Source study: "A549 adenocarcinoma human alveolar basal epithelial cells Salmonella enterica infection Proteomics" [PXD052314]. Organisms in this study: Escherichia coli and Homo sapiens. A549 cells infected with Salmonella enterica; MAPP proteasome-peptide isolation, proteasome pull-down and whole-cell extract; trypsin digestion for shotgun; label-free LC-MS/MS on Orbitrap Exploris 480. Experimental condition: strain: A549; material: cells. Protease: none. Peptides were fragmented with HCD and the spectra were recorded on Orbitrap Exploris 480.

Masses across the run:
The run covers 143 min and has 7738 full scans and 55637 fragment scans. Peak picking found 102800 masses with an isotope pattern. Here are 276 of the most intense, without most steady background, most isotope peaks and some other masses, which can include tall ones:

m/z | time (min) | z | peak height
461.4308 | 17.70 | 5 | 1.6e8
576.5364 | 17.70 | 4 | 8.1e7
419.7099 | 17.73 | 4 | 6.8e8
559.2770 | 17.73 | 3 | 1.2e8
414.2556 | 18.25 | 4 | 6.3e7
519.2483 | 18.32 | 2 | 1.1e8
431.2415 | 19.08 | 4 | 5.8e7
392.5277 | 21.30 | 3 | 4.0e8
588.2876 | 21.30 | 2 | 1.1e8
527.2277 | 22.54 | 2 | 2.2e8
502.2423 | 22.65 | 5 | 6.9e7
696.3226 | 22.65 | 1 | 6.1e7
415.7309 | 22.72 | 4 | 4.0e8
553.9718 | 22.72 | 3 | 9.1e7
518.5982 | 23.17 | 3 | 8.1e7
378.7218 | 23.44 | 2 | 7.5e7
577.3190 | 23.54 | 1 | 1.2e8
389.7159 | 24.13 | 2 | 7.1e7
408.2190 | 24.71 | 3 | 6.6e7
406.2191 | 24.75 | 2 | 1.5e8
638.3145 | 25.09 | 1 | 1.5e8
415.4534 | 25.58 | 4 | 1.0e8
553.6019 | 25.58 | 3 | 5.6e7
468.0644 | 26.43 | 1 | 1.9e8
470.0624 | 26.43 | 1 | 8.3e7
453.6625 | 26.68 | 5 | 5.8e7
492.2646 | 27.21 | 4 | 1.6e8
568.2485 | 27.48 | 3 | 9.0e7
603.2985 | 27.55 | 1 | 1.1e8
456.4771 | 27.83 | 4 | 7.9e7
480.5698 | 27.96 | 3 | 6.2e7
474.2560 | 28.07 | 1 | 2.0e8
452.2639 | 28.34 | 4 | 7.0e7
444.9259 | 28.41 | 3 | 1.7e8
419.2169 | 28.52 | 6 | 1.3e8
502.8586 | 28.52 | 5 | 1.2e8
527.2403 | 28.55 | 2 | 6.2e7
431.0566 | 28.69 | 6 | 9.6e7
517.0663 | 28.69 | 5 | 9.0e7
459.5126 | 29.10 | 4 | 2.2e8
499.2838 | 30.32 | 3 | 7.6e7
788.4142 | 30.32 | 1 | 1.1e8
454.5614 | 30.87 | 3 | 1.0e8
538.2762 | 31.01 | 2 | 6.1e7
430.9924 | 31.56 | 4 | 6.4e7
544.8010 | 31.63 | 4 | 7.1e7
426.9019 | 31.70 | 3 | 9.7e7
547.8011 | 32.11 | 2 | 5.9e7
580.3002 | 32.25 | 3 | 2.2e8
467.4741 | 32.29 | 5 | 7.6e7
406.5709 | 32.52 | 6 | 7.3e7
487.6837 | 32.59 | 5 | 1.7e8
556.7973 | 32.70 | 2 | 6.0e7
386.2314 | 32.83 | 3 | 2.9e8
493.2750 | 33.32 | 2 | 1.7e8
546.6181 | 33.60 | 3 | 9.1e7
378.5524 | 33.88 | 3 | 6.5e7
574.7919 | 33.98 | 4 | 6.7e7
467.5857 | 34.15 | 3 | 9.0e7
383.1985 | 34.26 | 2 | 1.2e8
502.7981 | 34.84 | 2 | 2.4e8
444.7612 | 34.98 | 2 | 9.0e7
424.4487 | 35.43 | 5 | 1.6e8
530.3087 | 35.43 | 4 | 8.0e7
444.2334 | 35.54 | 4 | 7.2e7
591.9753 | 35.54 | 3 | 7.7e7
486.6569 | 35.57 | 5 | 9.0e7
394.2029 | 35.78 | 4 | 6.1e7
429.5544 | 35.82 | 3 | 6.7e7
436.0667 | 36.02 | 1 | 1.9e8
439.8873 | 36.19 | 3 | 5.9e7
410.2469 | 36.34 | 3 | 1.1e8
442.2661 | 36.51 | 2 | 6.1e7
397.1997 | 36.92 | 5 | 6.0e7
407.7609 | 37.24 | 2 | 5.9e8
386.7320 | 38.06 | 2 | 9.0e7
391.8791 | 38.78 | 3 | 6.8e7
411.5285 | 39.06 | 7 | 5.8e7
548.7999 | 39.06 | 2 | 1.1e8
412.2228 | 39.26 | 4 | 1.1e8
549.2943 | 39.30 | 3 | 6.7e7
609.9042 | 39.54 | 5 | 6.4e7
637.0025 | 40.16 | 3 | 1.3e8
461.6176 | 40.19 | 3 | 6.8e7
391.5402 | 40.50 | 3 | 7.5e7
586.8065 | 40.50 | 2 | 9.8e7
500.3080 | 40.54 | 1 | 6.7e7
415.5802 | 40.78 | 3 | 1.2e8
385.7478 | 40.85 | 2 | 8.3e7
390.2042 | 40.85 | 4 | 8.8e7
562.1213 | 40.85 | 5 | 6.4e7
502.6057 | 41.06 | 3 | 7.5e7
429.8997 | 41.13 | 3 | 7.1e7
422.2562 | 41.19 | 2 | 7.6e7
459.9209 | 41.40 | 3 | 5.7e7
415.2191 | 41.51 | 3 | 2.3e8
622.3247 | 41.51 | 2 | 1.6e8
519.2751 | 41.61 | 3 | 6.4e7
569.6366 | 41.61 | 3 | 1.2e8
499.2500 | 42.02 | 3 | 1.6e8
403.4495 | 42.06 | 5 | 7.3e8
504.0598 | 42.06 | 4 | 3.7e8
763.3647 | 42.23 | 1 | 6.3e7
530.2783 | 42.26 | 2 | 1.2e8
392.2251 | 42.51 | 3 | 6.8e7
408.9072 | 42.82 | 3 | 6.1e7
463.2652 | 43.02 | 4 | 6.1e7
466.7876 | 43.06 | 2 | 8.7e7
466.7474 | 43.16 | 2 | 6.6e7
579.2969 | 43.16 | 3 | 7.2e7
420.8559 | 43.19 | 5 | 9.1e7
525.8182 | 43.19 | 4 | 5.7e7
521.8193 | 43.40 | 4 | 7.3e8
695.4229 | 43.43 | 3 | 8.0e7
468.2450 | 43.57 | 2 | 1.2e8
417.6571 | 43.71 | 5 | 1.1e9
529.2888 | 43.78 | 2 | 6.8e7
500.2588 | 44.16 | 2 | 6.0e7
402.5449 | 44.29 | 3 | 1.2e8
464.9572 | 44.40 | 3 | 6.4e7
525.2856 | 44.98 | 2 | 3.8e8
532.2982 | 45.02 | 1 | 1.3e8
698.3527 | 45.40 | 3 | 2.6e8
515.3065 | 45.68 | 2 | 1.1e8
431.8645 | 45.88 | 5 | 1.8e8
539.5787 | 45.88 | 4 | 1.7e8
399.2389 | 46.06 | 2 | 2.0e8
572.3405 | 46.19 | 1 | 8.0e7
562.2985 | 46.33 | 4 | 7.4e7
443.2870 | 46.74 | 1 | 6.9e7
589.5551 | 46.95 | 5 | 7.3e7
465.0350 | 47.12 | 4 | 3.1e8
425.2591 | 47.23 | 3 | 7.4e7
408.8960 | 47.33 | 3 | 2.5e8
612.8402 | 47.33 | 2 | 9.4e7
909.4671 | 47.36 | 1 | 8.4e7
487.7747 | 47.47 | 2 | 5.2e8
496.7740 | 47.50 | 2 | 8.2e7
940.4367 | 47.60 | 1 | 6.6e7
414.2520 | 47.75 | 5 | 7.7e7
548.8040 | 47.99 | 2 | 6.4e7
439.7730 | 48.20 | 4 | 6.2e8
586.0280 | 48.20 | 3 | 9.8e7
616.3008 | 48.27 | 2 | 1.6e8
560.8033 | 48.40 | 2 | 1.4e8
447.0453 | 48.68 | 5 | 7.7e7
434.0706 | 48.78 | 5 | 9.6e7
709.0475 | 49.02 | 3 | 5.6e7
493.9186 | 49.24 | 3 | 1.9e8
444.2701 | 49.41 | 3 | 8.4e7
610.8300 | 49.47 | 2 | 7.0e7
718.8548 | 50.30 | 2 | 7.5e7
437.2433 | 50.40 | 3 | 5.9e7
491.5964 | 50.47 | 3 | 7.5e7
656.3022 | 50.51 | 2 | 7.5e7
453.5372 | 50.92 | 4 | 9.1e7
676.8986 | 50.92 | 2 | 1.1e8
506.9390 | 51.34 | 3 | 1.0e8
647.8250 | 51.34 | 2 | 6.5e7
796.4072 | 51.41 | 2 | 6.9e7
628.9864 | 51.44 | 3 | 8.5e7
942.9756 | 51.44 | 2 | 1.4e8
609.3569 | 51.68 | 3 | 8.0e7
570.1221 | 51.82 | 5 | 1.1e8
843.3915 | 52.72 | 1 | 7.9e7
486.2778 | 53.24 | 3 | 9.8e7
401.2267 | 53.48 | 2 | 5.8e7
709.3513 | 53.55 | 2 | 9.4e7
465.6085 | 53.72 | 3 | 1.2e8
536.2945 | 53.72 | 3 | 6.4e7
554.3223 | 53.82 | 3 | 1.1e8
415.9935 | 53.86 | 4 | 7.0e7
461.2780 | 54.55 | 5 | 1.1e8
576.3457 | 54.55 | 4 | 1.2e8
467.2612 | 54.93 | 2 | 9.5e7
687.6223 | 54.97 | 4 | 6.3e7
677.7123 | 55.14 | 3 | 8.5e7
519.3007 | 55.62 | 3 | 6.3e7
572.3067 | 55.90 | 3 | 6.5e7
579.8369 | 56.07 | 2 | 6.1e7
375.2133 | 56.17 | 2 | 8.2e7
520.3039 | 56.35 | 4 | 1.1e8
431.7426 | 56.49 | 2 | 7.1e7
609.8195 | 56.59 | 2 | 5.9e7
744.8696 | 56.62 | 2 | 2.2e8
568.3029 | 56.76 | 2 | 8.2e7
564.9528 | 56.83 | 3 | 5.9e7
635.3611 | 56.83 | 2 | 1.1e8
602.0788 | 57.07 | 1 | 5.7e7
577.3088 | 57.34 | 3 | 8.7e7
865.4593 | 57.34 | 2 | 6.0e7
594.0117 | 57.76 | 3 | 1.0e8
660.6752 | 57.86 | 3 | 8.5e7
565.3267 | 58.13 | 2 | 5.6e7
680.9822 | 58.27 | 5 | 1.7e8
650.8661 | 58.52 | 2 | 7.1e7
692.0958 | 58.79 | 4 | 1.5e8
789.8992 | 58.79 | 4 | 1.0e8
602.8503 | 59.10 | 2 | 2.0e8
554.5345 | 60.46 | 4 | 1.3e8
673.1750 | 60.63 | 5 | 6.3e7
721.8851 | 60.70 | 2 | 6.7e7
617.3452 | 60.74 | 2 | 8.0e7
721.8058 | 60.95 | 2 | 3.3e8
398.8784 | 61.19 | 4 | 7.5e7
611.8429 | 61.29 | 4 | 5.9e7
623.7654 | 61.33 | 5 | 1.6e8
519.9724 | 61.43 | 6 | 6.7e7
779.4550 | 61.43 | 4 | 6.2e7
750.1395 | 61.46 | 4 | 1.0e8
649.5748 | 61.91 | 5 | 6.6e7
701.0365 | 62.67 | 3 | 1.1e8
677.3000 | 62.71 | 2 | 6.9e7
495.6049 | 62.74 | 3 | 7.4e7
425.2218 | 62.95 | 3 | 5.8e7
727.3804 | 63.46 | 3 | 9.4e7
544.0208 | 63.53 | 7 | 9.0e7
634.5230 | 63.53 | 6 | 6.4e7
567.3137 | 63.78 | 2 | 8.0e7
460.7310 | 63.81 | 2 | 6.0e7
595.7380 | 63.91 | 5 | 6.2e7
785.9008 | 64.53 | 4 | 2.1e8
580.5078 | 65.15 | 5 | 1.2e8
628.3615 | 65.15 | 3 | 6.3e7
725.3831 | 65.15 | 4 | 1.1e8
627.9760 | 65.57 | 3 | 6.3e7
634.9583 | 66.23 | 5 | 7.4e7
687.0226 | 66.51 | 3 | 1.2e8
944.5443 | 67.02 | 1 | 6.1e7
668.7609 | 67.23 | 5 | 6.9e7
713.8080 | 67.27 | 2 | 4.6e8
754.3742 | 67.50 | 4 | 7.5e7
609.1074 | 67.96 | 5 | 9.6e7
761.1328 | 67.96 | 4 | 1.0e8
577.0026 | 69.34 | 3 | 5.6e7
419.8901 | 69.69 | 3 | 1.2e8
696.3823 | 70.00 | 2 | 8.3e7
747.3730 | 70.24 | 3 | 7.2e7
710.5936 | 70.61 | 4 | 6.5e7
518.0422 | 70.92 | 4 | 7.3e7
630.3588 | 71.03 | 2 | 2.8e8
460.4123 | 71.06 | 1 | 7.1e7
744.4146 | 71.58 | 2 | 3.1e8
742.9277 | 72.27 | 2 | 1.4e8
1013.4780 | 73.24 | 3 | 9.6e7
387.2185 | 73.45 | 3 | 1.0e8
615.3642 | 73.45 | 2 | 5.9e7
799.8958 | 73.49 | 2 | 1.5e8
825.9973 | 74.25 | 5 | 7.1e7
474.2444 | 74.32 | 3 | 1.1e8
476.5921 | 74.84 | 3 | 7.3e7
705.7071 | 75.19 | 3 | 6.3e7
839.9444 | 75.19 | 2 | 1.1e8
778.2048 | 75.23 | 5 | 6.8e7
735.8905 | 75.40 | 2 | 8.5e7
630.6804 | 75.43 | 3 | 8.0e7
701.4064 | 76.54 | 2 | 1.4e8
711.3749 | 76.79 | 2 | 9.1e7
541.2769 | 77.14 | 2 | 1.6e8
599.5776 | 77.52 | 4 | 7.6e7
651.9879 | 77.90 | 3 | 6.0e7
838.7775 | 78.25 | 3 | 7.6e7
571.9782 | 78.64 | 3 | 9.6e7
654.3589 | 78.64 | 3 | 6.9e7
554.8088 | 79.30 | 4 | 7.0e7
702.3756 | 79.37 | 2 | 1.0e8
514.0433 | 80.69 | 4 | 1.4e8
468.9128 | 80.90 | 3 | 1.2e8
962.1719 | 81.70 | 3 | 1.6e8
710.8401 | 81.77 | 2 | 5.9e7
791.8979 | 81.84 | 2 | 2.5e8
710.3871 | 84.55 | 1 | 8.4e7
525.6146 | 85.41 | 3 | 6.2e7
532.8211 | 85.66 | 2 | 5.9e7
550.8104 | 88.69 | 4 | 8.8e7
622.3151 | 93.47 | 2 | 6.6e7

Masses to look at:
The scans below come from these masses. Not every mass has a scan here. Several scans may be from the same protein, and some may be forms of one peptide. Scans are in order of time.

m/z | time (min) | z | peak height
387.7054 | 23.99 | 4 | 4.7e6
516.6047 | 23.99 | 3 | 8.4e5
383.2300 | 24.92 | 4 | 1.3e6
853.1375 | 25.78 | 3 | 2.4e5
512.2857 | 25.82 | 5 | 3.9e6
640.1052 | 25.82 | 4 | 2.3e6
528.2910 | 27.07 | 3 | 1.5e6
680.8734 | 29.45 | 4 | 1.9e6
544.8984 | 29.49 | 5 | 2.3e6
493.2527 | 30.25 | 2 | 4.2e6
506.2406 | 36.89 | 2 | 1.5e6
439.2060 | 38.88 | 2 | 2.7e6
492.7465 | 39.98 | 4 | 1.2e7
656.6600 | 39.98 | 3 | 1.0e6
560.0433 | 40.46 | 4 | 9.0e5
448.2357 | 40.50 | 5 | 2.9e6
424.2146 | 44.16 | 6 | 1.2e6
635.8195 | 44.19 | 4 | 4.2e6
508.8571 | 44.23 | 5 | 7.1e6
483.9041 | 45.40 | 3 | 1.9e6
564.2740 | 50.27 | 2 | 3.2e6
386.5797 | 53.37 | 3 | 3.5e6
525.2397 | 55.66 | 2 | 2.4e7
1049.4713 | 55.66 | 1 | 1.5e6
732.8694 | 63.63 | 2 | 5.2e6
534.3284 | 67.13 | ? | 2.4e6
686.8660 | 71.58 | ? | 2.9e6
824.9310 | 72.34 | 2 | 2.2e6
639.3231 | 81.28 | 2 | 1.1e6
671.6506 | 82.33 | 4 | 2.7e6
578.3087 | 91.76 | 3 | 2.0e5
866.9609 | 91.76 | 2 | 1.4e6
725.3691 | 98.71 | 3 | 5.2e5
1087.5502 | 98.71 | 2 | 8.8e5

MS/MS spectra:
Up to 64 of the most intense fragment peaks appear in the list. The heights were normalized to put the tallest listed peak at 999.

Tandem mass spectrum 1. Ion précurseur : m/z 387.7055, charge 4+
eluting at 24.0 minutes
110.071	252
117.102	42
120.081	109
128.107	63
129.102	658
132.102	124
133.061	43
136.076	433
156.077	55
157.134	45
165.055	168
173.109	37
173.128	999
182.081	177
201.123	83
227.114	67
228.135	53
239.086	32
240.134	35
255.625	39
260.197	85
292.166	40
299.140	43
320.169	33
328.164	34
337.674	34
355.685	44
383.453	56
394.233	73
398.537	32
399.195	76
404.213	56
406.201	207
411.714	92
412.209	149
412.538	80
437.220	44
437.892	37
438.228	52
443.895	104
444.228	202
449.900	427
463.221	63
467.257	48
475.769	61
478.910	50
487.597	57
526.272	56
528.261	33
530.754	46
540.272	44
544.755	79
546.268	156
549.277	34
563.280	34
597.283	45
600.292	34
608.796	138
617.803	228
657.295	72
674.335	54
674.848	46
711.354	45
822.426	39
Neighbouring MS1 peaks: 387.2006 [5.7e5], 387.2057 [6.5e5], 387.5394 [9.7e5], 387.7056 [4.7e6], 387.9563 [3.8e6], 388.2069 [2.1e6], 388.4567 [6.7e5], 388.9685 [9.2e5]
Annotated peaks: 110.07 immonium H; 132.10 y1; 136.08 immonium Y; 173.13 a2; 201.12 b2; 260.20 y2; 292.17 int(YK); 320.17 b3-18; 337.67 y11(4+); 355.69 b6(2+); 383.45 p-17(4+); 399.20 b7(2+); 404.21 y10(3+); 449.90 y11(3+); 487.60 y12(3+); 526.27 y4; 563.28 b10(2+); 674.34 y11(2+)
Call: SIHTRDSPKCYKL
Match confidence: 99%
From: Proteasome subunit beta type-1 (PSMB1, P20618)

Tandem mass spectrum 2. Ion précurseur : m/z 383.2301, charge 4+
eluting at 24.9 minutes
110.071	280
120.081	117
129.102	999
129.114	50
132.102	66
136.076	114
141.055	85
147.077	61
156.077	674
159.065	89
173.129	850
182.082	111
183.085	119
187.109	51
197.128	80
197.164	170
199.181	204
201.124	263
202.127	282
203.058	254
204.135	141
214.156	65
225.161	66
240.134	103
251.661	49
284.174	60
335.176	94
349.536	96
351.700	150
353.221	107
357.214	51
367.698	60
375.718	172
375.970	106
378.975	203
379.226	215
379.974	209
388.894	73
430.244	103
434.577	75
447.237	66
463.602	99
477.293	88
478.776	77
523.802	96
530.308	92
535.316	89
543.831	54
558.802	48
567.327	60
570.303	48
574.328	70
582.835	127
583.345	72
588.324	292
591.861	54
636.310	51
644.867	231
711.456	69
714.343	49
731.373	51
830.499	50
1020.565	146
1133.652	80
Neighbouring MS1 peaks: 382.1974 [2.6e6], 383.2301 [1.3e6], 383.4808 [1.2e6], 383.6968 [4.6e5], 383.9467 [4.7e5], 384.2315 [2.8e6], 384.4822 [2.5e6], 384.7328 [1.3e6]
Annotated peaks: 110.07 immonium H; 129.11 immonium R; 136.08 immonium Y; 156.08 y1; 225.16 b2-17; 284.17 y2; 349.54 y8(3+); 378.98 p-17(4+); 379.23 p-17(4+) isotope; 430.24 y10(3+); 447.24 y3; 523.80 y8(2+); 588.32 y9(2+); 644.87 y10(2+); 711.46 b6
Call: KIIEARLKMYKH
Match confidence: 99%
From: Proteasome subunit beta type-1 (PSMB1, P20618)

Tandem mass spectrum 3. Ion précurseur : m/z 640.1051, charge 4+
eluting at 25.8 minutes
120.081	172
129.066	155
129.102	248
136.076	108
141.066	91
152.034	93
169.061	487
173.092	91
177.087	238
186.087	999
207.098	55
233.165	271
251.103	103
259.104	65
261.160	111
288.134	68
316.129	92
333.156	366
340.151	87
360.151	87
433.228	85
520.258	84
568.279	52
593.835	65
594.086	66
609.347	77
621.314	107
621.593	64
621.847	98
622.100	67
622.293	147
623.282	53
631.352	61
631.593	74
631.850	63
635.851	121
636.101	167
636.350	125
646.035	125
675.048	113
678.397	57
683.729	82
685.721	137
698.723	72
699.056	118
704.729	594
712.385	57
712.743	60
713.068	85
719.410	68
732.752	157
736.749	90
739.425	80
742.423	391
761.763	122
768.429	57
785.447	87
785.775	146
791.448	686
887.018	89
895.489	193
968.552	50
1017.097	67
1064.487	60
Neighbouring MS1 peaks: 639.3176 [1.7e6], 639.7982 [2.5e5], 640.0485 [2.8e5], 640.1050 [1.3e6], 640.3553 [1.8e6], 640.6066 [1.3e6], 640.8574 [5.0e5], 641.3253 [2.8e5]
Annotated peaks: 120.08 immonium F; 136.08 immonium Y; 169.06 b2-17; 173.09 int(AT); 177.09 y2; 186.09 b2; 233.17 int(FI-28); 251.10 int(YS); 261.16 int(FI); 316.13 b3-17; 333.16 b3; 340.15 y3; 593.84 y21(4+); 594.09 y21(4+) isotope; 635.85 p-17(4+); 636.10 p-17(4+) isotope; 636.35 p-17(4+) 2nd isotope; 685.72 y18(3+); 704.73 y19(3+); 712.39 y13(2+); 742.42 y20(3+); 791.45 y21(3+); 895.49 y8
Call: GQFIGPHRIKATNNKGKEKIYSA
Match confidence: 90%
From: Thioredoxin reductase 1, cytoplasmic (TXNRD1, Q16881)

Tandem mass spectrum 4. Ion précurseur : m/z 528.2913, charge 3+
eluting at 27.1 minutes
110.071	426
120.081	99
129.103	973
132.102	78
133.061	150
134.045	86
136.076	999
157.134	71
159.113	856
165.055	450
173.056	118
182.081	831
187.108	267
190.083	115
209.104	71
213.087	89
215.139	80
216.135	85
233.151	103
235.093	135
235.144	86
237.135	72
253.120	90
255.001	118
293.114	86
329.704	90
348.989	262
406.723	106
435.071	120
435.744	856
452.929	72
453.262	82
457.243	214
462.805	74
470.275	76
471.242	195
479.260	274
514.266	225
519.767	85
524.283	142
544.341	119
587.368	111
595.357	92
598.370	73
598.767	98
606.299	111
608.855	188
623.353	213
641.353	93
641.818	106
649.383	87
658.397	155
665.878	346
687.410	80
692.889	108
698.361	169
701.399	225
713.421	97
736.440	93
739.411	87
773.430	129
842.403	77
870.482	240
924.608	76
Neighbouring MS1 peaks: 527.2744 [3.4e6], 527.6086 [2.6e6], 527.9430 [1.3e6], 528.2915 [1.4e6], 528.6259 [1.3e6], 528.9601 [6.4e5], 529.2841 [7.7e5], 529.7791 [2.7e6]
Annotated peaks: 136.08 immonium Y; 157.13 a2; 182.08 y1; 253.12 y2; 462.81 b8(2+); 470.28 b4; 544.34 b9(2+); 598.37 b5; 608.86 b10(2+); 665.88 b11(2+); 692.89 b12-17(2+); 701.40 b12(2+); 924.61 b8
Call: ALREKKVVYENAY
Match confidence: 99%
From: Thioredoxin reductase 1, cytoplasmic (TXNRD1, Q16881)

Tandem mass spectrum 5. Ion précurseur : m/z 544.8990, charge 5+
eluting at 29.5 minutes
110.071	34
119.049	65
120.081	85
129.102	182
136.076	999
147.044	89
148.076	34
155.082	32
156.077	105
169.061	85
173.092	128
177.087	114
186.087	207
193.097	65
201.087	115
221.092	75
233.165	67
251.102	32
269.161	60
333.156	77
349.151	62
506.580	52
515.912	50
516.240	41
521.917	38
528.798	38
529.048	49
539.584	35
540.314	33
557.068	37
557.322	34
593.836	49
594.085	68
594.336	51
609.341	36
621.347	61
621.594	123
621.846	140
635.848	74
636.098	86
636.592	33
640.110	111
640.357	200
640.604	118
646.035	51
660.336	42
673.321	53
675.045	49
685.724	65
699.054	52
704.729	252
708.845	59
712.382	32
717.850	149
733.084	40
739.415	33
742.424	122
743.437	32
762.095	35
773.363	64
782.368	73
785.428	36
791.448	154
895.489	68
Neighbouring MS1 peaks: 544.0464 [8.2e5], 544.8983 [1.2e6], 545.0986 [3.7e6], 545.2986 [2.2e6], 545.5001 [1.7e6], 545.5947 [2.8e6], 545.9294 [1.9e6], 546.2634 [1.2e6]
Compared with scan 3, this peptide measures about 163.07 Da heavier. The peaks in common include scan 3's y2, y8, y13(2+), y18(3+), y19(3+), y20(3+) and y21(3+). Shifted by that mass: that scan's b2 to 349.15 (b3 here).
Annotated peaks: 110.07 immonium H; 120.08 immonium F; 136.08 immonium Y; 155.08 int(GP); 173.09 int(AT); 177.09 y2; 186.09 int(GQ); 193.10 a2; 221.09 b2; 251.10 int(YS); 333.16 int(GQF); 349.15 b3; 640.36 b11-18(2+); 685.72 y18(3+); 704.73 y19(3+); 712.38 y13(2+); 742.42 y20(3+); 791.45 y21(3+); 895.49 y8
Call: YGQFIGPHRIKATNNKGKEKIYSA
Match confidence: 90%
From: Thioredoxin reductase 1, cytoplasmic (TXNRD1, Q16881)

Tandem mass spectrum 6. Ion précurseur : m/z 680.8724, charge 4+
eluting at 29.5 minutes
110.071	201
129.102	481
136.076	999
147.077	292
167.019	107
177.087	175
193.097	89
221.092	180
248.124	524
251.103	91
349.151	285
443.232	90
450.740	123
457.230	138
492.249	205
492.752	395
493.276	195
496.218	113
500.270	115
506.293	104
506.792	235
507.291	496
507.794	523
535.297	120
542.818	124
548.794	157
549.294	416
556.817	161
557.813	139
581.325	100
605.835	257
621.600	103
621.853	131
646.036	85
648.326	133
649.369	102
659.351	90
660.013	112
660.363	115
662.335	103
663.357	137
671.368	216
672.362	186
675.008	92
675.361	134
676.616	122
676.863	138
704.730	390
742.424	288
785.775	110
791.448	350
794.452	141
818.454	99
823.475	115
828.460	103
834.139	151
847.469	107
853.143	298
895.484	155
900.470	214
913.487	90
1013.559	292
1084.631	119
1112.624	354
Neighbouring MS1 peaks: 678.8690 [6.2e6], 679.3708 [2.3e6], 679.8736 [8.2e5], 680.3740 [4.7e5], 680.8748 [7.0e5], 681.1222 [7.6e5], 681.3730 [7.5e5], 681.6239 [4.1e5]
Same neutral mass as scan 5, in a different charge state and at about the same time. Recurring here: scan 5's b2, b3, y2, y8, y19(3+), y20(3+) and y21(3+).
Annotated peaks: 110.07 immonium H; 136.08 immonium Y; 177.09 y2; 193.10 a2; 221.09 b2; 349.15 b3; 496.22 b4; 581.33 y5; 648.33 b6-18; 649.37 b11(2+); 676.62 p-17(4+); 676.86 y12(2+); 704.73 y19(3+); 742.42 y20(3+); 791.45 y21(3+); 794.45 b21(3+); 834.14 y22(3+); 853.14 y23(3+); 895.48 y8; 913.49 b16(2+)
Call: YGQFIGPHRIKATNNKGKEKIYSA
Match confidence: 90%
From: Thioredoxin reductase 1, cytoplasmic (TXNRD1, Q16881)

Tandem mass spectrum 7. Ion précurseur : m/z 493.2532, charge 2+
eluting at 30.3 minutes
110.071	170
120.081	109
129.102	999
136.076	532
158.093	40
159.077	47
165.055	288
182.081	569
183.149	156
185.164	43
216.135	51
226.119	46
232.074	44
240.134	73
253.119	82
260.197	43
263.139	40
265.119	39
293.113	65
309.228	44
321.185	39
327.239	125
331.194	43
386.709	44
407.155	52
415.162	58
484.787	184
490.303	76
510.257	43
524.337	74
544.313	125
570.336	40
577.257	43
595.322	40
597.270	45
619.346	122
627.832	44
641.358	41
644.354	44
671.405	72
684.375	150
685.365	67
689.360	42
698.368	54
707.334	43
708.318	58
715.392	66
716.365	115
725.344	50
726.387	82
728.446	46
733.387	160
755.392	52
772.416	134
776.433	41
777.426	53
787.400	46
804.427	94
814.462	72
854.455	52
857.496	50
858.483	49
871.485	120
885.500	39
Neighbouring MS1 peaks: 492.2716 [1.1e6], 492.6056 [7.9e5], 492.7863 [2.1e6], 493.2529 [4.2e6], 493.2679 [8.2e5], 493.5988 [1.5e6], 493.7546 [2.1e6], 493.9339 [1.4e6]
Relative to scan 4, the neutral mass is about 597.36 Da lighter. Shared peaks include scan 4's y1 and y2. Shifted by that mass: that scan's b8 to 327.24 (b3 here).
Annotated peaks: 136.08 immonium Y; 182.08 y1; 253.12 y2; 309.23 b3-18; 327.24 b3; 407.16 int(YEN); 490.30 b4; 619.35 b5; 716.37 b6-17; 733.39 b6; 776.43 a7; 787.40 b7-17; 804.43 b7
Call: KVVYENAY
Match confidence: 99%
From: Thioredoxin reductase 1, cytoplasmic (TXNRD1, Q16881)

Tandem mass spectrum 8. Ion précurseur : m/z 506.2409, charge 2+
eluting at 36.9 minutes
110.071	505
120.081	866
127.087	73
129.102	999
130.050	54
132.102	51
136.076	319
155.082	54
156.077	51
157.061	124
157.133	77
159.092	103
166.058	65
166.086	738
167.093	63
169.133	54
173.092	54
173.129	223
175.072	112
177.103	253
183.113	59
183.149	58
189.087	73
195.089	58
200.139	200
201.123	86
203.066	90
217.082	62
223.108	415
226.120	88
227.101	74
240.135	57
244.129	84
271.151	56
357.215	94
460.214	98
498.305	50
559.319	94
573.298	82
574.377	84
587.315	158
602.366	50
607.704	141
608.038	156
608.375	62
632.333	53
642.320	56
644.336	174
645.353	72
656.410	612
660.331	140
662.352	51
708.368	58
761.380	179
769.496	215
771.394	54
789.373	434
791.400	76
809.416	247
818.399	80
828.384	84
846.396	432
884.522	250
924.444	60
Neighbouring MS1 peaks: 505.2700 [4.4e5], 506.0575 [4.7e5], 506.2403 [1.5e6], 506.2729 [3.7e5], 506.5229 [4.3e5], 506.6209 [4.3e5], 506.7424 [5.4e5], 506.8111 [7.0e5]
Annotated peaks: 120.08 immonium F; 166.09 y1; 175.07 a2; 203.07 b2; 223.11 y2; 460.21 b4; 573.30 b5; 632.33 a6; 642.32 b6-18; 660.33 b6; 708.37 y6; 761.38 a7; 789.37 b7; 791.40 y7-18; 809.42 y7; 818.40 a8; 828.38 b8-18; 846.40 b8; 924.44 y8
Call: SDTRLSEGF
Match confidence: 99%
From: Proteasome subunit beta type-1 (PSMB1, P20618)

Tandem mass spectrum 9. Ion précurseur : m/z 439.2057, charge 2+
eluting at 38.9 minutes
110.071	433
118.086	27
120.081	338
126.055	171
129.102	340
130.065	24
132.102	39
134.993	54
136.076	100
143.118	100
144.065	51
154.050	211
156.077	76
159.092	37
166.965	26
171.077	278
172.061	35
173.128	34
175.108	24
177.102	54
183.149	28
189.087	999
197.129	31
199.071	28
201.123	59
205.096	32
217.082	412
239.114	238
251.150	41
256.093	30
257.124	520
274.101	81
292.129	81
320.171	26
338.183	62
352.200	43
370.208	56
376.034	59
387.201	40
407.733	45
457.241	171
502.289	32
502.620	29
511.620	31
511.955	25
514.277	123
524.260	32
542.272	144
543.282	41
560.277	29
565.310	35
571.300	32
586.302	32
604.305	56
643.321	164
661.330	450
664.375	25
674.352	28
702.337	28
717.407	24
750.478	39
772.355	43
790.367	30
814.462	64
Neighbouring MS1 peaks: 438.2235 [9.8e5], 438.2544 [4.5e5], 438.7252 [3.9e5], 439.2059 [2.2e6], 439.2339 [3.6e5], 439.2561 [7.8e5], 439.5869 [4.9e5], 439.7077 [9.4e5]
Annotated peaks: 110.07 immonium H; 120.08 immonium F; 173.13 int(SI-28); 177.10 int(GF-28); 189.09 a2; 199.07 b2-18; 201.12 int(SI); 205.10 int(GF); 217.08 b2; 239.11 y2-18; 251.15 int(IH); 256.09 b3-18; 257.12 y2; 274.10 b3; 292.13 int(GFS); 320.17 int(SIH-18); 338.18 int(SIH); 352.20 y3-18; 370.21 y3; 457.24 y4; 586.30 y5-18; 604.31 y5; 643.32 y6-18; 661.33 y6; 772.36 y7-18; 790.37 y7
Call: SEGFSIHT
Match confidence: 99%
From: Proteasome subunit beta type-1 (PSMB1, P20618)

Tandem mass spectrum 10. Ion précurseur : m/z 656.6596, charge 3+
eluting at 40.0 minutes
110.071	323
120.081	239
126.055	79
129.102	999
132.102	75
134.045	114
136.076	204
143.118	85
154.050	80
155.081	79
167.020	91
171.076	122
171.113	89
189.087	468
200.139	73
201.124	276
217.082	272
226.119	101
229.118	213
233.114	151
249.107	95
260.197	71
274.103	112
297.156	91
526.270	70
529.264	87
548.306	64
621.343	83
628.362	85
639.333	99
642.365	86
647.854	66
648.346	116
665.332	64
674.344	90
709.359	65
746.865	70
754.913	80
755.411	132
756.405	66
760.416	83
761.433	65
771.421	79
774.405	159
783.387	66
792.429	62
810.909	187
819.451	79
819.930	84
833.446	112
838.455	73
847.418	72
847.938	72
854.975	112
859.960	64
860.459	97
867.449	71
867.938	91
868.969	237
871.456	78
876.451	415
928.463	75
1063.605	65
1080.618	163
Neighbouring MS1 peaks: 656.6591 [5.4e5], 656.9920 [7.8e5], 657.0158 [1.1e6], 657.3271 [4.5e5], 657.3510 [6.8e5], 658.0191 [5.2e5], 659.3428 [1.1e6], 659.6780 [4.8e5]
Relative to scan 1, the neutral mass is about 420.16 Da heavier. Shared peaks include scan 1's y1, y2, y4 and y11(2+).
Annotated peaks: 110.07 immonium H; 120.08 immonium F; 132.10 y1; 136.08 immonium Y; 189.09 a2; 217.08 b2; 260.20 y2; 274.10 b3; 526.27 y4; 674.34 y11(2+); 774.41 y13(2+); 838.46 y7; 847.94 y14(2+); 867.45 y15-18(2+); 867.94 y15-17(2+); 876.45 y15(2+)
Call: SEGFSIHTRDSPKCYKL
Match confidence: 99%
From: Proteasome subunit beta type-1 (PSMB1, P20618)

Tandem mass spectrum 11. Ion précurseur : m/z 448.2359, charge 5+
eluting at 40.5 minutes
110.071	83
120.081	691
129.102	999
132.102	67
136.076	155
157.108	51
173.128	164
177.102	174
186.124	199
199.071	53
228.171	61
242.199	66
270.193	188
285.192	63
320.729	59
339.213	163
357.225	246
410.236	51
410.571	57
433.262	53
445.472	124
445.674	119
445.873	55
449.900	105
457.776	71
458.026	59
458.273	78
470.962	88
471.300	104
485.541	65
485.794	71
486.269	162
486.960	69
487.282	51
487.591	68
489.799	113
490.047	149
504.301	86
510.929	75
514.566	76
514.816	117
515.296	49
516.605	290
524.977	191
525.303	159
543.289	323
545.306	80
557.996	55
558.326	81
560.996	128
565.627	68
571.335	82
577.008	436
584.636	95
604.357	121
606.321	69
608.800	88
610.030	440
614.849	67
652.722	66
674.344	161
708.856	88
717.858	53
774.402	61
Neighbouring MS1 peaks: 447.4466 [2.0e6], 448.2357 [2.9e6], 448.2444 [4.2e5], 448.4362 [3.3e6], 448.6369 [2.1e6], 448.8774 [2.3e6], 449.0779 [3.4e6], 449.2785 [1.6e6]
Relative to scan 10, this peptide measures about 269.19 Da heavier. The peaks in common include scan 10's y1, y11(2+) and y13(2+). Moved by the same mass: scan 10's b2 to 486.27 (b4 here), b3 to 543.29 (b5 here).
Annotated peaks: 110.07 immonium H; 120.08 immonium F; 132.10 y1; 136.08 immonium Y; 242.20 a2; 270.19 b2; 339.21 b3-18; 357.23 b3; 449.90 y11(3+); 458.27 a4; 486.27 b4; 487.59 y12(3+); 515.30 a5; 516.61 y13(3+); 543.29 b5; 565.63 y14(3+); 584.64 y15(3+); 674.34 y11(2+); 774.40 y13(2+)
Call: RLSEGFSIHTRDSPKCYKL
Match confidence: 90%
From: Proteasome subunit beta type-1 (PSMB1, P20618)

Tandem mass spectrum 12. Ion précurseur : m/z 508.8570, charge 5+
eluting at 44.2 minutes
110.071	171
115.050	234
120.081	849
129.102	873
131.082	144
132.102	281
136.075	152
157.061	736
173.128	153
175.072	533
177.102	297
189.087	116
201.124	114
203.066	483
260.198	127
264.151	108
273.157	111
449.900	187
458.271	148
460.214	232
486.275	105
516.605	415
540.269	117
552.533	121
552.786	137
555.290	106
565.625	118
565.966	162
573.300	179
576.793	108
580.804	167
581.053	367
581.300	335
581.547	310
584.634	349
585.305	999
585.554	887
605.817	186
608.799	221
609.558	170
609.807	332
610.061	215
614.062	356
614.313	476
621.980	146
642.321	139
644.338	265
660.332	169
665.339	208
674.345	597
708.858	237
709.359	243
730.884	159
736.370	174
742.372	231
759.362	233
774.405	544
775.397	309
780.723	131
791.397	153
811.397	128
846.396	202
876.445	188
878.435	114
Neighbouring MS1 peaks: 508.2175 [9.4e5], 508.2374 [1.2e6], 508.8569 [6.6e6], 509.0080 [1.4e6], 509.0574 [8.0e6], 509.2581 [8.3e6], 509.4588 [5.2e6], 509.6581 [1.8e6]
Against scan 11, this peptide measures about 303.11 Da heavier. Recurring here: that scan's y1, y11(2+), y11(3+), y13(2+), y13(3+), y14(3+) and y15(3+). Moved by the same mass: that scan's b2 to 573.30 (b5 here), b3 to 660.33 (b6 here), b5 to 846.40 (b8 here).
Annotated peaks: 110.07 immonium H; 120.08 immonium F; 132.10 y1; 136.08 immonium Y; 175.07 a2; 203.07 b2; 260.20 y2; 449.90 y11(3+); 458.27 int(TRLS); 460.21 b4; 516.61 y13(3+); 555.29 y9(2+); 565.63 y14(3+); 573.30 b5; 584.63 y15(3+); 605.82 y10(2+); 642.32 b6-18; 660.33 b6; 665.34 y11-18(2+); 674.35 y11(2+); 730.88 y12(2+); 774.41 y13(2+); 846.40 b8; 876.45 y15(2+)
Call: SDTRLSEGFSIHTRDSPKCYKL
Match confidence: 99%
From: Proteasome subunit beta type-1 (PSMB1, P20618)

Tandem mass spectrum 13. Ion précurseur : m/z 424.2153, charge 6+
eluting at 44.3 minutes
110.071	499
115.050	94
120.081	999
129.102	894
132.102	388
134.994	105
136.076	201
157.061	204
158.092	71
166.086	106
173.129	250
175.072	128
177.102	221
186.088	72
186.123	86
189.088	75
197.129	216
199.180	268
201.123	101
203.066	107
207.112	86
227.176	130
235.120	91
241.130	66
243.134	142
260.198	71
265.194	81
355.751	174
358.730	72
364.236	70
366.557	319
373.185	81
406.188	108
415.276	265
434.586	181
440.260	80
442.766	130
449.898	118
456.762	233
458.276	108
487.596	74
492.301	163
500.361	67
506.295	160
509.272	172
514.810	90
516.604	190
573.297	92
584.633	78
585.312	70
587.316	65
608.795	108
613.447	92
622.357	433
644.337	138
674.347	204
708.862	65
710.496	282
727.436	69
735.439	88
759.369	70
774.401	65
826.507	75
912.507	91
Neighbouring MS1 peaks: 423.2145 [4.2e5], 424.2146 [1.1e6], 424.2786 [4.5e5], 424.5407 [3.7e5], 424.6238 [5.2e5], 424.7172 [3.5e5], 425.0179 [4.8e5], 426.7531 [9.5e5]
The same neutral mass as scan 12, in a different charge state and at about the same time. Recurring here: that scan's b5, y1, y2, y11(2+), y11(3+), y13(2+), y13(3+) and y15(3+).
Annotated peaks: 110.07 immonium H; 120.08 immonium F; 132.10 y1; 136.08 immonium Y; 175.07 a2; 203.07 b2; 260.20 y2; 373.19 int(DTR); 449.90 y11(3+); 487.60 y12(3+); 516.60 y13(3+); 573.30 b5; 584.63 y15(3+); 674.35 y11(2+); 774.40 y13(2+)
Call: SDTRLSEGFSIHTRDSPKCYKL
Match confidence: 90%
From: Proteasome subunit beta type-1 (PSMB1, P20618)

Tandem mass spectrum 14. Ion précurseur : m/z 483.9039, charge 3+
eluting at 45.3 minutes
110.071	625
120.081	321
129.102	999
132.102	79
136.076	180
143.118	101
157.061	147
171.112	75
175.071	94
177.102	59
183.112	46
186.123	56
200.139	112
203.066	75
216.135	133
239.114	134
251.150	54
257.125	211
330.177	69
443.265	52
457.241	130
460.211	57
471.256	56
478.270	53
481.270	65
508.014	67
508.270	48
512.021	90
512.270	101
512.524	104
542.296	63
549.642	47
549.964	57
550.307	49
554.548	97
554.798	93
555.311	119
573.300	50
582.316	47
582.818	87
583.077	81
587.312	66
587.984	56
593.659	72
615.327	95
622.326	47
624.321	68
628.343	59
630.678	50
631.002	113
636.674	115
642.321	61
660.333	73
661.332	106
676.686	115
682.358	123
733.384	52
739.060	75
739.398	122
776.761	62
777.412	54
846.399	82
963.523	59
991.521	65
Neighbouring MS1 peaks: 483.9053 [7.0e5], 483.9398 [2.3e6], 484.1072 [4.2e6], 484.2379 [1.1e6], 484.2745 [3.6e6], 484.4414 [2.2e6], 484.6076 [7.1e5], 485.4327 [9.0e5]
Relative to scan 8, this peptide measures about 438.22 Da heavier. Recurring here: that scan's b2, b4, b5, b6 and b8. Moved by the same mass: scan 8's y2 to 661.33 (y6 here).
Annotated peaks: 110.07 immonium H; 120.08 immonium F; 175.07 a2; 203.07 b2; 239.11 y2-18; 257.13 y2; 457.24 y4; 460.21 b4; 573.30 b5; 624.32 y11(2+); 642.32 b6-18; 660.33 b6; 661.33 y6; 846.40 b8
Call: SDTRLSEGFSIHT
Match confidence: 99%
From: Proteasome subunit beta type-1 (PSMB1, P20618)

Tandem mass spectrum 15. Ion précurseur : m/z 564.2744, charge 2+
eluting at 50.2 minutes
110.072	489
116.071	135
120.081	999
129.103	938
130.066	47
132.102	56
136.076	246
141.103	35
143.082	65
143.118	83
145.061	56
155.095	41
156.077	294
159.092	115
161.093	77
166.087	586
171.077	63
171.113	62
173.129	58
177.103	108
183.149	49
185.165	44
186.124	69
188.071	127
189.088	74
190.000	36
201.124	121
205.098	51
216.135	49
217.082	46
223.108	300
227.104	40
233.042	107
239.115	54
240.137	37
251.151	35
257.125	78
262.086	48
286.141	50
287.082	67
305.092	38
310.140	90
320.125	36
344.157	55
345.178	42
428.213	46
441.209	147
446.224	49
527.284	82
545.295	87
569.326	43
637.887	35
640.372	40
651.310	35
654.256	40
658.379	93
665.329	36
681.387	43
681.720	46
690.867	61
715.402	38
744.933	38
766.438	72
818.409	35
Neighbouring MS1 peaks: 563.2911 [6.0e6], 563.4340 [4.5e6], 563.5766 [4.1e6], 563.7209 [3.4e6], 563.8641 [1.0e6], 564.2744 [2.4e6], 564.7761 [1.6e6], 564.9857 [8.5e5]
Annotated peaks: 120.08 immonium F; 166.09 y1; 189.09 a2; 205.10 y2-18; 217.08 b2; 223.11 y2; 305.09 int(GCSG); 310.14 y3; 345.18 b3; 428.21 b4-18; 446.22 b4; 527.28 b5-18; 545.30 b5; 640.37 b6-18; 658.38 b6; 715.40 b7; 818.41 b8
Call: TDKTVIGCSGF
Match confidence: 99%
From: Proteasome subunit beta type-1 (PSMB1, P20618)

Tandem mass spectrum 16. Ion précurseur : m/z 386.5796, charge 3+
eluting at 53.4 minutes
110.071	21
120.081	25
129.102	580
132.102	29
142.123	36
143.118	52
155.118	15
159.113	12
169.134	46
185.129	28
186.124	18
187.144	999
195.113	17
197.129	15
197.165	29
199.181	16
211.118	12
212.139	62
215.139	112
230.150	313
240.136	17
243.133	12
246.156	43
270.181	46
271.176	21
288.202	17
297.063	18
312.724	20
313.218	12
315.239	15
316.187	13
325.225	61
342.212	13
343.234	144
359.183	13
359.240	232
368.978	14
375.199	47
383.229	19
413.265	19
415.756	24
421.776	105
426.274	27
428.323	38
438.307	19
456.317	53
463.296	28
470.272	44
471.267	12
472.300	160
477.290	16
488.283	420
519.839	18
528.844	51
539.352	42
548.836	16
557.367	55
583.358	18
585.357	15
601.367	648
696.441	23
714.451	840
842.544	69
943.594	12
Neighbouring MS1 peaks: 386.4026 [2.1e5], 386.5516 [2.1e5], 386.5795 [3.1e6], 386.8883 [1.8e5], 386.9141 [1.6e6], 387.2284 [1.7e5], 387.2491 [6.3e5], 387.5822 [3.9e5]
Annotated peaks: 132.10 y1; 187.14 a2; 197.13 b2-18; 212.14 int(TK-18); 215.14 b2; 230.15 int(TK); 243.13 int(IE); 270.18 b5-18(2+); 271.18 y2-17; 288.20 y2; 316.19 b3; 325.23 int(LTK-18); 342.21 y3-17; 343.23 int(LTK); 359.24 y3; 413.27 y7-17(2+); 421.78 y7(2+); 426.27 b4-18; 456.32 int(LTKI); 463.30 y8-18(2+); 470.27 y4-18; 472.30 y8(2+); 488.28 y4; 519.84 y9-18(2+); 528.84 y9(2+); 539.35 b5-18; 557.37 b5; 583.36 y5-18; 601.37 y5; 696.44 y6-18; 714.45 y6; 842.54 y7; 943.59 y8
Call: TLTKIIEARL
Match confidence: 99%
From: Proteasome subunit beta type-1 (PSMB1, P20618)

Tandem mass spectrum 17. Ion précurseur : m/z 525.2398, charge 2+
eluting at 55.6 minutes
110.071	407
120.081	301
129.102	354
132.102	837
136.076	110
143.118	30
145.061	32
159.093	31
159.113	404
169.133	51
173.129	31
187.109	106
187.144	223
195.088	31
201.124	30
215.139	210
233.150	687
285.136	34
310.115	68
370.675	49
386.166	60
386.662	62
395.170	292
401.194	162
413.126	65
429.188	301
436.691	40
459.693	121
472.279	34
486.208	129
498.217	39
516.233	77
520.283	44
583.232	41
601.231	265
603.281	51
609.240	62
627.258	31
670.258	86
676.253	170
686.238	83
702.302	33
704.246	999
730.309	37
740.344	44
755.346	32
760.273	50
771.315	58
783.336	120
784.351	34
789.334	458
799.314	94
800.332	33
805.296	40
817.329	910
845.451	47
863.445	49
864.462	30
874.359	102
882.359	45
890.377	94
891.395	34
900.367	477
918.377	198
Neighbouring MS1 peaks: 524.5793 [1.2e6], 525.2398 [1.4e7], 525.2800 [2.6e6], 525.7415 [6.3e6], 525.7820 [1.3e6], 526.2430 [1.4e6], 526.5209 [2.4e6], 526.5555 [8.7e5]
Annotated peaks: 110.07 immonium H; 120.08 immonium F; 132.10 y1; 145.06 b2; 195.09 int(HG); 215.14 y2-18; 233.15 y2; 285.14 int(FH); 310.12 int(HGD); 370.68 y7-18(2+); 401.19 a4; 413.13 int(HGDC); 429.19 b4; 459.69 b9(2+); 486.21 b5; 516.23 p-18(2+); 583.23 b6-18; 601.23 b6; 603.28 y6-18; 676.25 a7; 686.24 b7-18; 704.25 b7; 740.34 y7-18; 789.33 a8; 799.31 b8-18; 817.33 b8; 890.38 a9; 900.37 b9-18; 918.38 b9
Call: SGFHGDCLTL
Match confidence: 99%
From: Proteasome subunit beta type-1 (PSMB1, P20618)

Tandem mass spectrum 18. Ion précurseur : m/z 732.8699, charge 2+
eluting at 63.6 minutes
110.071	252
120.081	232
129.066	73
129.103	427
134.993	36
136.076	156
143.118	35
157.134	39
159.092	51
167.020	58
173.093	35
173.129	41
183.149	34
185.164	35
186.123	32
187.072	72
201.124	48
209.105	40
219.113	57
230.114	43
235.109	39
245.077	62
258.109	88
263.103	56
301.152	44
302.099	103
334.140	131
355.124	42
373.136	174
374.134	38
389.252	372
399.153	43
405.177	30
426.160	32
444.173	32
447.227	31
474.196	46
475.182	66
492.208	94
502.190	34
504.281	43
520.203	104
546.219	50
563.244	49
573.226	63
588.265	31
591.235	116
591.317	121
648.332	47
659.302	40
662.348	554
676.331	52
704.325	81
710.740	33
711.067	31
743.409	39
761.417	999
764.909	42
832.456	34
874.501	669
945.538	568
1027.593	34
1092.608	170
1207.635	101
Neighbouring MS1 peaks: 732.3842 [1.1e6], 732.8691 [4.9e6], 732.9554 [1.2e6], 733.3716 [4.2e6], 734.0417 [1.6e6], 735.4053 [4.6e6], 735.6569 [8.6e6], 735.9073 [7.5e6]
Annotated peaks: 120.08 immonium F; 129.07 b2; 187.07 int(GE); 219.11 int(FA); 230.11 a3; 235.11 int(DF-28); 245.08 int(ED); 258.11 b3; 263.10 int(DF); 302.10 int(GED); 334.14 int(DFA); 355.12 b4-18; 373.14 b4; 389.25 y3; 447.23 int(DFAI); 492.21 a5; 502.19 b5-18; 504.28 y4; 520.20 b5; 573.23 b6-18; 591.32 y5; 662.35 y6; 676.33 a7; 704.33 b7; 743.41 y7-18; 761.42 y7; 874.50 y8; 945.54 y9; 1092.61 y10; 1207.64 y11
Call: AGEDFAIVASDTRL
Match confidence: 99%
From: Proteasome subunit beta type-1 (PSMB1, P20618)

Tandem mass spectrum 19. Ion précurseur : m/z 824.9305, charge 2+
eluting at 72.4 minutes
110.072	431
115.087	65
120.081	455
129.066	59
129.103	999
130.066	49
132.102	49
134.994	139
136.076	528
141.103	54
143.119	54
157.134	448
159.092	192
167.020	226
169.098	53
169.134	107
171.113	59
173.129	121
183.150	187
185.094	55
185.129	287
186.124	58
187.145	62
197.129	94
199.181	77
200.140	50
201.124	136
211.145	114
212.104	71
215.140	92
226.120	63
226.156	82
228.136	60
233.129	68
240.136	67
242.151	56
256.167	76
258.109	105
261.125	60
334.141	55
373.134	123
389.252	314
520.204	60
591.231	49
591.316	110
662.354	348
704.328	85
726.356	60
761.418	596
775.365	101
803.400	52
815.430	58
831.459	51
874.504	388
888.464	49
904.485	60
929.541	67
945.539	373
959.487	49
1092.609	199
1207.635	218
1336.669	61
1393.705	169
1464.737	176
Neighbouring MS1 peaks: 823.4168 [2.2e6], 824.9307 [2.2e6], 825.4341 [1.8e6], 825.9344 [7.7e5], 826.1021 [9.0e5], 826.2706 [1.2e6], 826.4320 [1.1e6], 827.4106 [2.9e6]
Against scan 18, this peptide measures about 184.12 Da heavier. Shared peaks include that scan's y3, y5, y6, y7, y8, y9, y10 and y11. Moved by the same mass: that scan's b5 to 704.33 (b7 here).
Annotated peaks: 120.08 immonium F; 129.07 int(AG); 132.10 y1; 143.12 int(VA-28); 157.13 a2; 171.11 int(VA); 185.13 b2; 242.15 int(IAG); 256.17 b3; 258.11 int(AGE); 334.14 int(DFA); 373.13 int(AGED); 389.25 y3; 591.32 y5; 662.35 y6; 704.33 b7; 761.42 y7; 775.37 b8; 874.50 y8; 945.54 y9; 1092.61 y10; 1207.64 y11; 1336.67 y12; 1393.71 y13; 1464.74 y14
Call: AIAGEDFAIVASDTRL
Match confidence: 99%
From: Proteasome subunit beta type-1 (PSMB1, P20618)

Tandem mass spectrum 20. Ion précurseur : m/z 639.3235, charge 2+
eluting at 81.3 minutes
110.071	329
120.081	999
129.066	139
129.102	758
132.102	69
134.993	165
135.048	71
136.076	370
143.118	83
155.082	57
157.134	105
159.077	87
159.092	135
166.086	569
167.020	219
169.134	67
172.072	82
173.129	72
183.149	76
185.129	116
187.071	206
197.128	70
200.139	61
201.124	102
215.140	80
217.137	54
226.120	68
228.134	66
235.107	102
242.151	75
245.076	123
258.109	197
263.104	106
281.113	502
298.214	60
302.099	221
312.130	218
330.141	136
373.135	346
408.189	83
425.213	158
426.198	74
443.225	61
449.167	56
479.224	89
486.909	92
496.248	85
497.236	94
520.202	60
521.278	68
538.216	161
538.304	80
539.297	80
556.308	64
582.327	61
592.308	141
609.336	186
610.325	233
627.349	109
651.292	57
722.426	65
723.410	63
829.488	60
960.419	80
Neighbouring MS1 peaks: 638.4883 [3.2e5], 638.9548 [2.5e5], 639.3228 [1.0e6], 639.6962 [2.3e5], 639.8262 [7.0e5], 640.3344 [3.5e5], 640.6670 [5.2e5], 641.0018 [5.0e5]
Annotated peaks: 120.08 immonium F; 129.07 int(AG); 157.13 int(LA-28); 159.08 int(GT); 166.09 y1; 172.07 b2; 185.13 int(LA); 187.07 int(GE); 197.13 int(TI-18); 215.14 int(TI); 242.15 int(IAG); 245.08 int(ED); 258.11 int(AGE); 263.10 y2-18; 281.11 y2; 298.21 int(ILA); 302.10 int(GED); 312.13 b4-18; 330.14 b4; 373.14 int(AGED); 425.21 b5-18; 426.20 b5-17; 443.23 b5; 449.17 y4-18; 520.20 y5-18; 538.22 y5; 538.30 b6-18; 556.31 b6; 609.34 b7-18; 610.33 b7-17; 627.35 b7; 722.43 b8-18; 723.41 b8-17
Call: NGGTILAIAGEDF
Match confidence: 99%
From: Proteasome subunit beta type-1 (PSMB1, P20618)

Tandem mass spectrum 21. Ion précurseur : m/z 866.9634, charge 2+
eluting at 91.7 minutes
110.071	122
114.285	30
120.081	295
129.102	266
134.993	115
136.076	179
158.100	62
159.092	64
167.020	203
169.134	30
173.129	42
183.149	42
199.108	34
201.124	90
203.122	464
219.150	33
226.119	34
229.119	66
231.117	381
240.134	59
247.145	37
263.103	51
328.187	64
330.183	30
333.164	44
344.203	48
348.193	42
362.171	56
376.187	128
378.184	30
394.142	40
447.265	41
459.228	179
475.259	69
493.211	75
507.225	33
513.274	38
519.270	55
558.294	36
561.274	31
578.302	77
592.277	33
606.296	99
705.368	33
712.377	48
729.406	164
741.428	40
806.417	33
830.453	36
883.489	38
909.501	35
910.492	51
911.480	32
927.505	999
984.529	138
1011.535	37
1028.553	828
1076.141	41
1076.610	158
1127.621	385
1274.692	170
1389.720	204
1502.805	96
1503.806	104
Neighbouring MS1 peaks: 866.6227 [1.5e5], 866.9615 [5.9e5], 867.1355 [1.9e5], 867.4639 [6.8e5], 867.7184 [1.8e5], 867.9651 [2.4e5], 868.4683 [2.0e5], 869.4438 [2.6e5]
Annotated peaks: 120.08 immonium F; 159.09 immonium W; 173.13 int(VT-28); 199.11 int(TP); 201.12 int(VT); 203.12 a2; 219.15 int(FV-28); 229.12 int(LD); 231.12 b2; 247.15 int(FV); 263.10 int(DF); 328.19 int(VLD); 330.18 int(FVT-18); 344.20 b3; 348.19 int(FVT); 362.17 int(DFV); 376.19 int(LDF); 459.23 b4; 475.26 int(VLDF); 519.27 y4; 578.30 a5; 606.30 b5; 705.37 b6; 712.38 y6-17; 729.41 y6; 806.42 b7; 830.45 y7; 909.50 y8-18; 927.51 y8; 1011.54 y9-17; 1028.55 y9; 1127.62 y10; 1274.69 y11; 1389.72 y12; 1502.81 y13; 1503.81 y13 isotope
Call: MVLDFVTPTPLGTRW
Match confidence: 90%
From: Thioredoxin reductase 1, cytoplasmic (TXNRD1, Q16881)

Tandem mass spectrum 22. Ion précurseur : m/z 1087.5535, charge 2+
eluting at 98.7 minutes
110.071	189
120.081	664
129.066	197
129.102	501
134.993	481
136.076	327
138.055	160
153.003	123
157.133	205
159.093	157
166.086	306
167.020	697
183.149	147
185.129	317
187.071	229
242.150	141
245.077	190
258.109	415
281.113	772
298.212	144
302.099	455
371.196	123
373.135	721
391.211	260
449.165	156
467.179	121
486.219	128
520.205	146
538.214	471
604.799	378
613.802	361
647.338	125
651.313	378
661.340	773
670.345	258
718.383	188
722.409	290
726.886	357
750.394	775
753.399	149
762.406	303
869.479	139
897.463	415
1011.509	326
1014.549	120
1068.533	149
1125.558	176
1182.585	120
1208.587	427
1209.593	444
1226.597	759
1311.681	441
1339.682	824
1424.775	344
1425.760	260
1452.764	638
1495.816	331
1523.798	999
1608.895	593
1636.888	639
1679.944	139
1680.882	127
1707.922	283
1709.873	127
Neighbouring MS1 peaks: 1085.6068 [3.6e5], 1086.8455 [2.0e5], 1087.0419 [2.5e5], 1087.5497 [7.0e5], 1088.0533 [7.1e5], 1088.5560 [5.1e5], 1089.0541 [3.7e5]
Against scan 20, the neutral mass is about 896.46 Da heavier. The peaks in common include scan 20's y1, y2 and y5. Moved by the same mass: that scan's b2 to 1068.53 (b9 here), b4 to 1226.60 (b11 here), b5 to 1339.68 (b12 here), b6 to 1452.76 (b13 here), b7 to 1523.80 (b14 here).
Annotated peaks: 120.08 immonium F; 129.07 int(AG); 136.08 immonium Y; 157.13 int(LA-28); 166.09 y1; 185.13 int(LA); 187.07 int(GE); 242.15 int(IAG); 245.08 int(ED); 258.11 int(AGE); 281.11 y2; 298.21 int(ILA); 302.10 int(GED); 371.20 int(IAGE); 373.14 int(AGED); 391.21 b3; 449.17 y4-18; 467.18 y4; 520.21 y5-18; 538.21 y5; 604.80 b11-18(2+); 613.80 b11(2+); 661.34 b12-18(2+); 670.35 b12(2+); 726.89 b13(2+); 750.39 b6; 753.40 b14-18(2+); 762.41 b14(2+); 897.46 b7; 1011.51 b8; 1068.53 b9; 1125.56 b10; 1208.59 b11-18; 1209.59 b11-18 isotope; 1226.60 b11; 1311.68 a12; 1339.68 b12; 1424.78 a13; 1452.76 b13; 1495.82 a14; 1523.80 b14; 1608.90 a15; 1636.89 b15; 1707.92 b16
Call: RFSPYVFNGGTILAIAGEDF
Match confidence: 98%
From: Proteasome subunit beta type-1 (PSMB1, P20618)

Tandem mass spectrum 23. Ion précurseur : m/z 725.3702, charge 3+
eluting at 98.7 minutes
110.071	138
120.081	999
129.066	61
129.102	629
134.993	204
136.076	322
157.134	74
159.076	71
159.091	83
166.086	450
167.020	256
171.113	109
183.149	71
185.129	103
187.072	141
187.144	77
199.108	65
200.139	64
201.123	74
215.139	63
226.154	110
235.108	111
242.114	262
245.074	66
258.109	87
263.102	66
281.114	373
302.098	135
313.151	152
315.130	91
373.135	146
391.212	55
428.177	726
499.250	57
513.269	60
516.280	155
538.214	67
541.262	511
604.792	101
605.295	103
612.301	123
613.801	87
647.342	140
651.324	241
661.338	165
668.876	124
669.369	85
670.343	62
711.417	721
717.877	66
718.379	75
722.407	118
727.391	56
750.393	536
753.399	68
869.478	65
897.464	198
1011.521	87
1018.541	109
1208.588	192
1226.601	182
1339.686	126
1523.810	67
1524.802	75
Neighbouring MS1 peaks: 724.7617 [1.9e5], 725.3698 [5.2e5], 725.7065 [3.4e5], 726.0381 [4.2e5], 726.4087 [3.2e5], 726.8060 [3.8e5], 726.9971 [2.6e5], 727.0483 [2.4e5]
Same neutral mass as scan 22, in a different charge state and at about the same time. Recurring here: that scan's b11, b11(2+), b12, b12(2+), b14, y1, y2 and y5.
Annotated peaks: 120.08 immonium F; 129.07 int(AG); 136.08 immonium Y; 157.13 int(LA-28); 159.08 int(GT); 166.09 y1; 185.13 int(LA); 187.07 int(GE); 187.14 int(TI-28); 215.14 int(TI); 235.11 int(FS); 258.11 int(AGE); 263.10 y2-18; 281.11 y2; 302.10 int(GED); 373.14 int(AGED); 391.21 b3; 538.21 y5; 604.79 b11-18(2+); 605.30 b11-17(2+); 613.80 b11(2+); 651.32 b5; 661.34 b12-18(2+); 670.34 b12(2+); 717.88 b13-18(2+); 718.38 b13-17(2+); 750.39 b6; 753.40 b14-18(2+); 897.46 b7; 1011.52 b8; 1208.59 b11-18; 1226.60 b11; 1339.69 b12; 1523.81 b14; 1524.80 b14 isotope
Call: RFSPYVFNGGTILAIAGEDF
Match confidence: 99%
From: Proteasome subunit beta type-1 (PSMB1, P20618)

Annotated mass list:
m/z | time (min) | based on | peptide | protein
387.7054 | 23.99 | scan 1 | SIHTRDSPKCYKL | PSMB1
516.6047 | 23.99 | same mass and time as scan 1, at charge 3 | SIHTRDSPKCYKL | PSMB1
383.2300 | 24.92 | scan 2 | KIIEARLKMYKH | PSMB1
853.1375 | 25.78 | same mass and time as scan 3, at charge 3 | GQFIGPHRIKATNNKGKEKIYSA | TXNRD1
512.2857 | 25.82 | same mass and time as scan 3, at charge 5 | GQFIGPHRIKATNNKGKEKIYSA | TXNRD1
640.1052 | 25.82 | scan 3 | GQFIGPHRIKATNNKGKEKIYSA | TXNRD1
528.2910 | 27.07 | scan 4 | ALREKKVVYENAY | TXNRD1
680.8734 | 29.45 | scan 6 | YGQFIGPHRIKATNNKGKEKIYSA | TXNRD1
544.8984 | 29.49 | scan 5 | YGQFIGPHRIKATNNKGKEKIYSA | TXNRD1
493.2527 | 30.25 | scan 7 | KVVYENAY | TXNRD1
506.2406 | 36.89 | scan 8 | SDTRLSEGF | PSMB1
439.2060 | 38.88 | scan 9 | SEGFSIHT | PSMB1
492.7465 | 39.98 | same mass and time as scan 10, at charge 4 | SEGFSIHTRDSPKCYKL | PSMB1
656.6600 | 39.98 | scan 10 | SEGFSIHTRDSPKCYKL | PSMB1
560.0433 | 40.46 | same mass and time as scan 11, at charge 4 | RLSEGFSIHTRDSPKCYKL | PSMB1
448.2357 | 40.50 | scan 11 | RLSEGFSIHTRDSPKCYKL | PSMB1
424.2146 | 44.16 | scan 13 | SDTRLSEGFSIHTRDSPKCYKL | PSMB1
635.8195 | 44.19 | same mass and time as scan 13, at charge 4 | SDTRLSEGFSIHTRDSPKCYKL | PSMB1
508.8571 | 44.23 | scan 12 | SDTRLSEGFSIHTRDSPKCYKL | PSMB1
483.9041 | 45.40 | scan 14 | SDTRLSEGFSIHT | PSMB1
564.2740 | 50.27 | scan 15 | TDKTVIGCSGF | PSMB1
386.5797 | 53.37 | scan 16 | TLTKIIEARL | PSMB1
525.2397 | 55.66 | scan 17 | SGFHGDCLTL | PSMB1
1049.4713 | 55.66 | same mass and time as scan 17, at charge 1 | SGFHGDCLTL | PSMB1
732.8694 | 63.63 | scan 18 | AGEDFAIVASDTRL | PSMB1
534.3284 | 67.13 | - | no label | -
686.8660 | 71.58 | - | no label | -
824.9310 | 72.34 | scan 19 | AIAGEDFAIVASDTRL | PSMB1
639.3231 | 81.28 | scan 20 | NGGTILAIAGEDF | PSMB1
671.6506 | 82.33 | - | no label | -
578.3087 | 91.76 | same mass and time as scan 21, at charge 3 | MVLDFVTPTPLGTRW | TXNRD1
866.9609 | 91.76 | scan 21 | MVLDFVTPTPLGTRW | TXNRD1
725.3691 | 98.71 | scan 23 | RFSPYVFNGGTILAIAGEDF | PSMB1
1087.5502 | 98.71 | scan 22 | RFSPYVFNGGTILAIAGEDF | PSMB1

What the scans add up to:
- Scans 1, 2, 8, 9, 10, 11, 12, 13, 14, 15, 16, 17, 18, 19, 20, 22 and 23: 15 peptides of Proteasome subunit beta type-1 (PSMB1, P20618). These scans cover residues 29-105 of its 241 residues.
- Scans 3, 4, 5, 6, 7 and 21: 5 peptides of Thioredoxin reductase 1, cytoplasmic (TXNRD1, Q16881). These scans cover residues 189-203 and 269-304 of its 649 residues.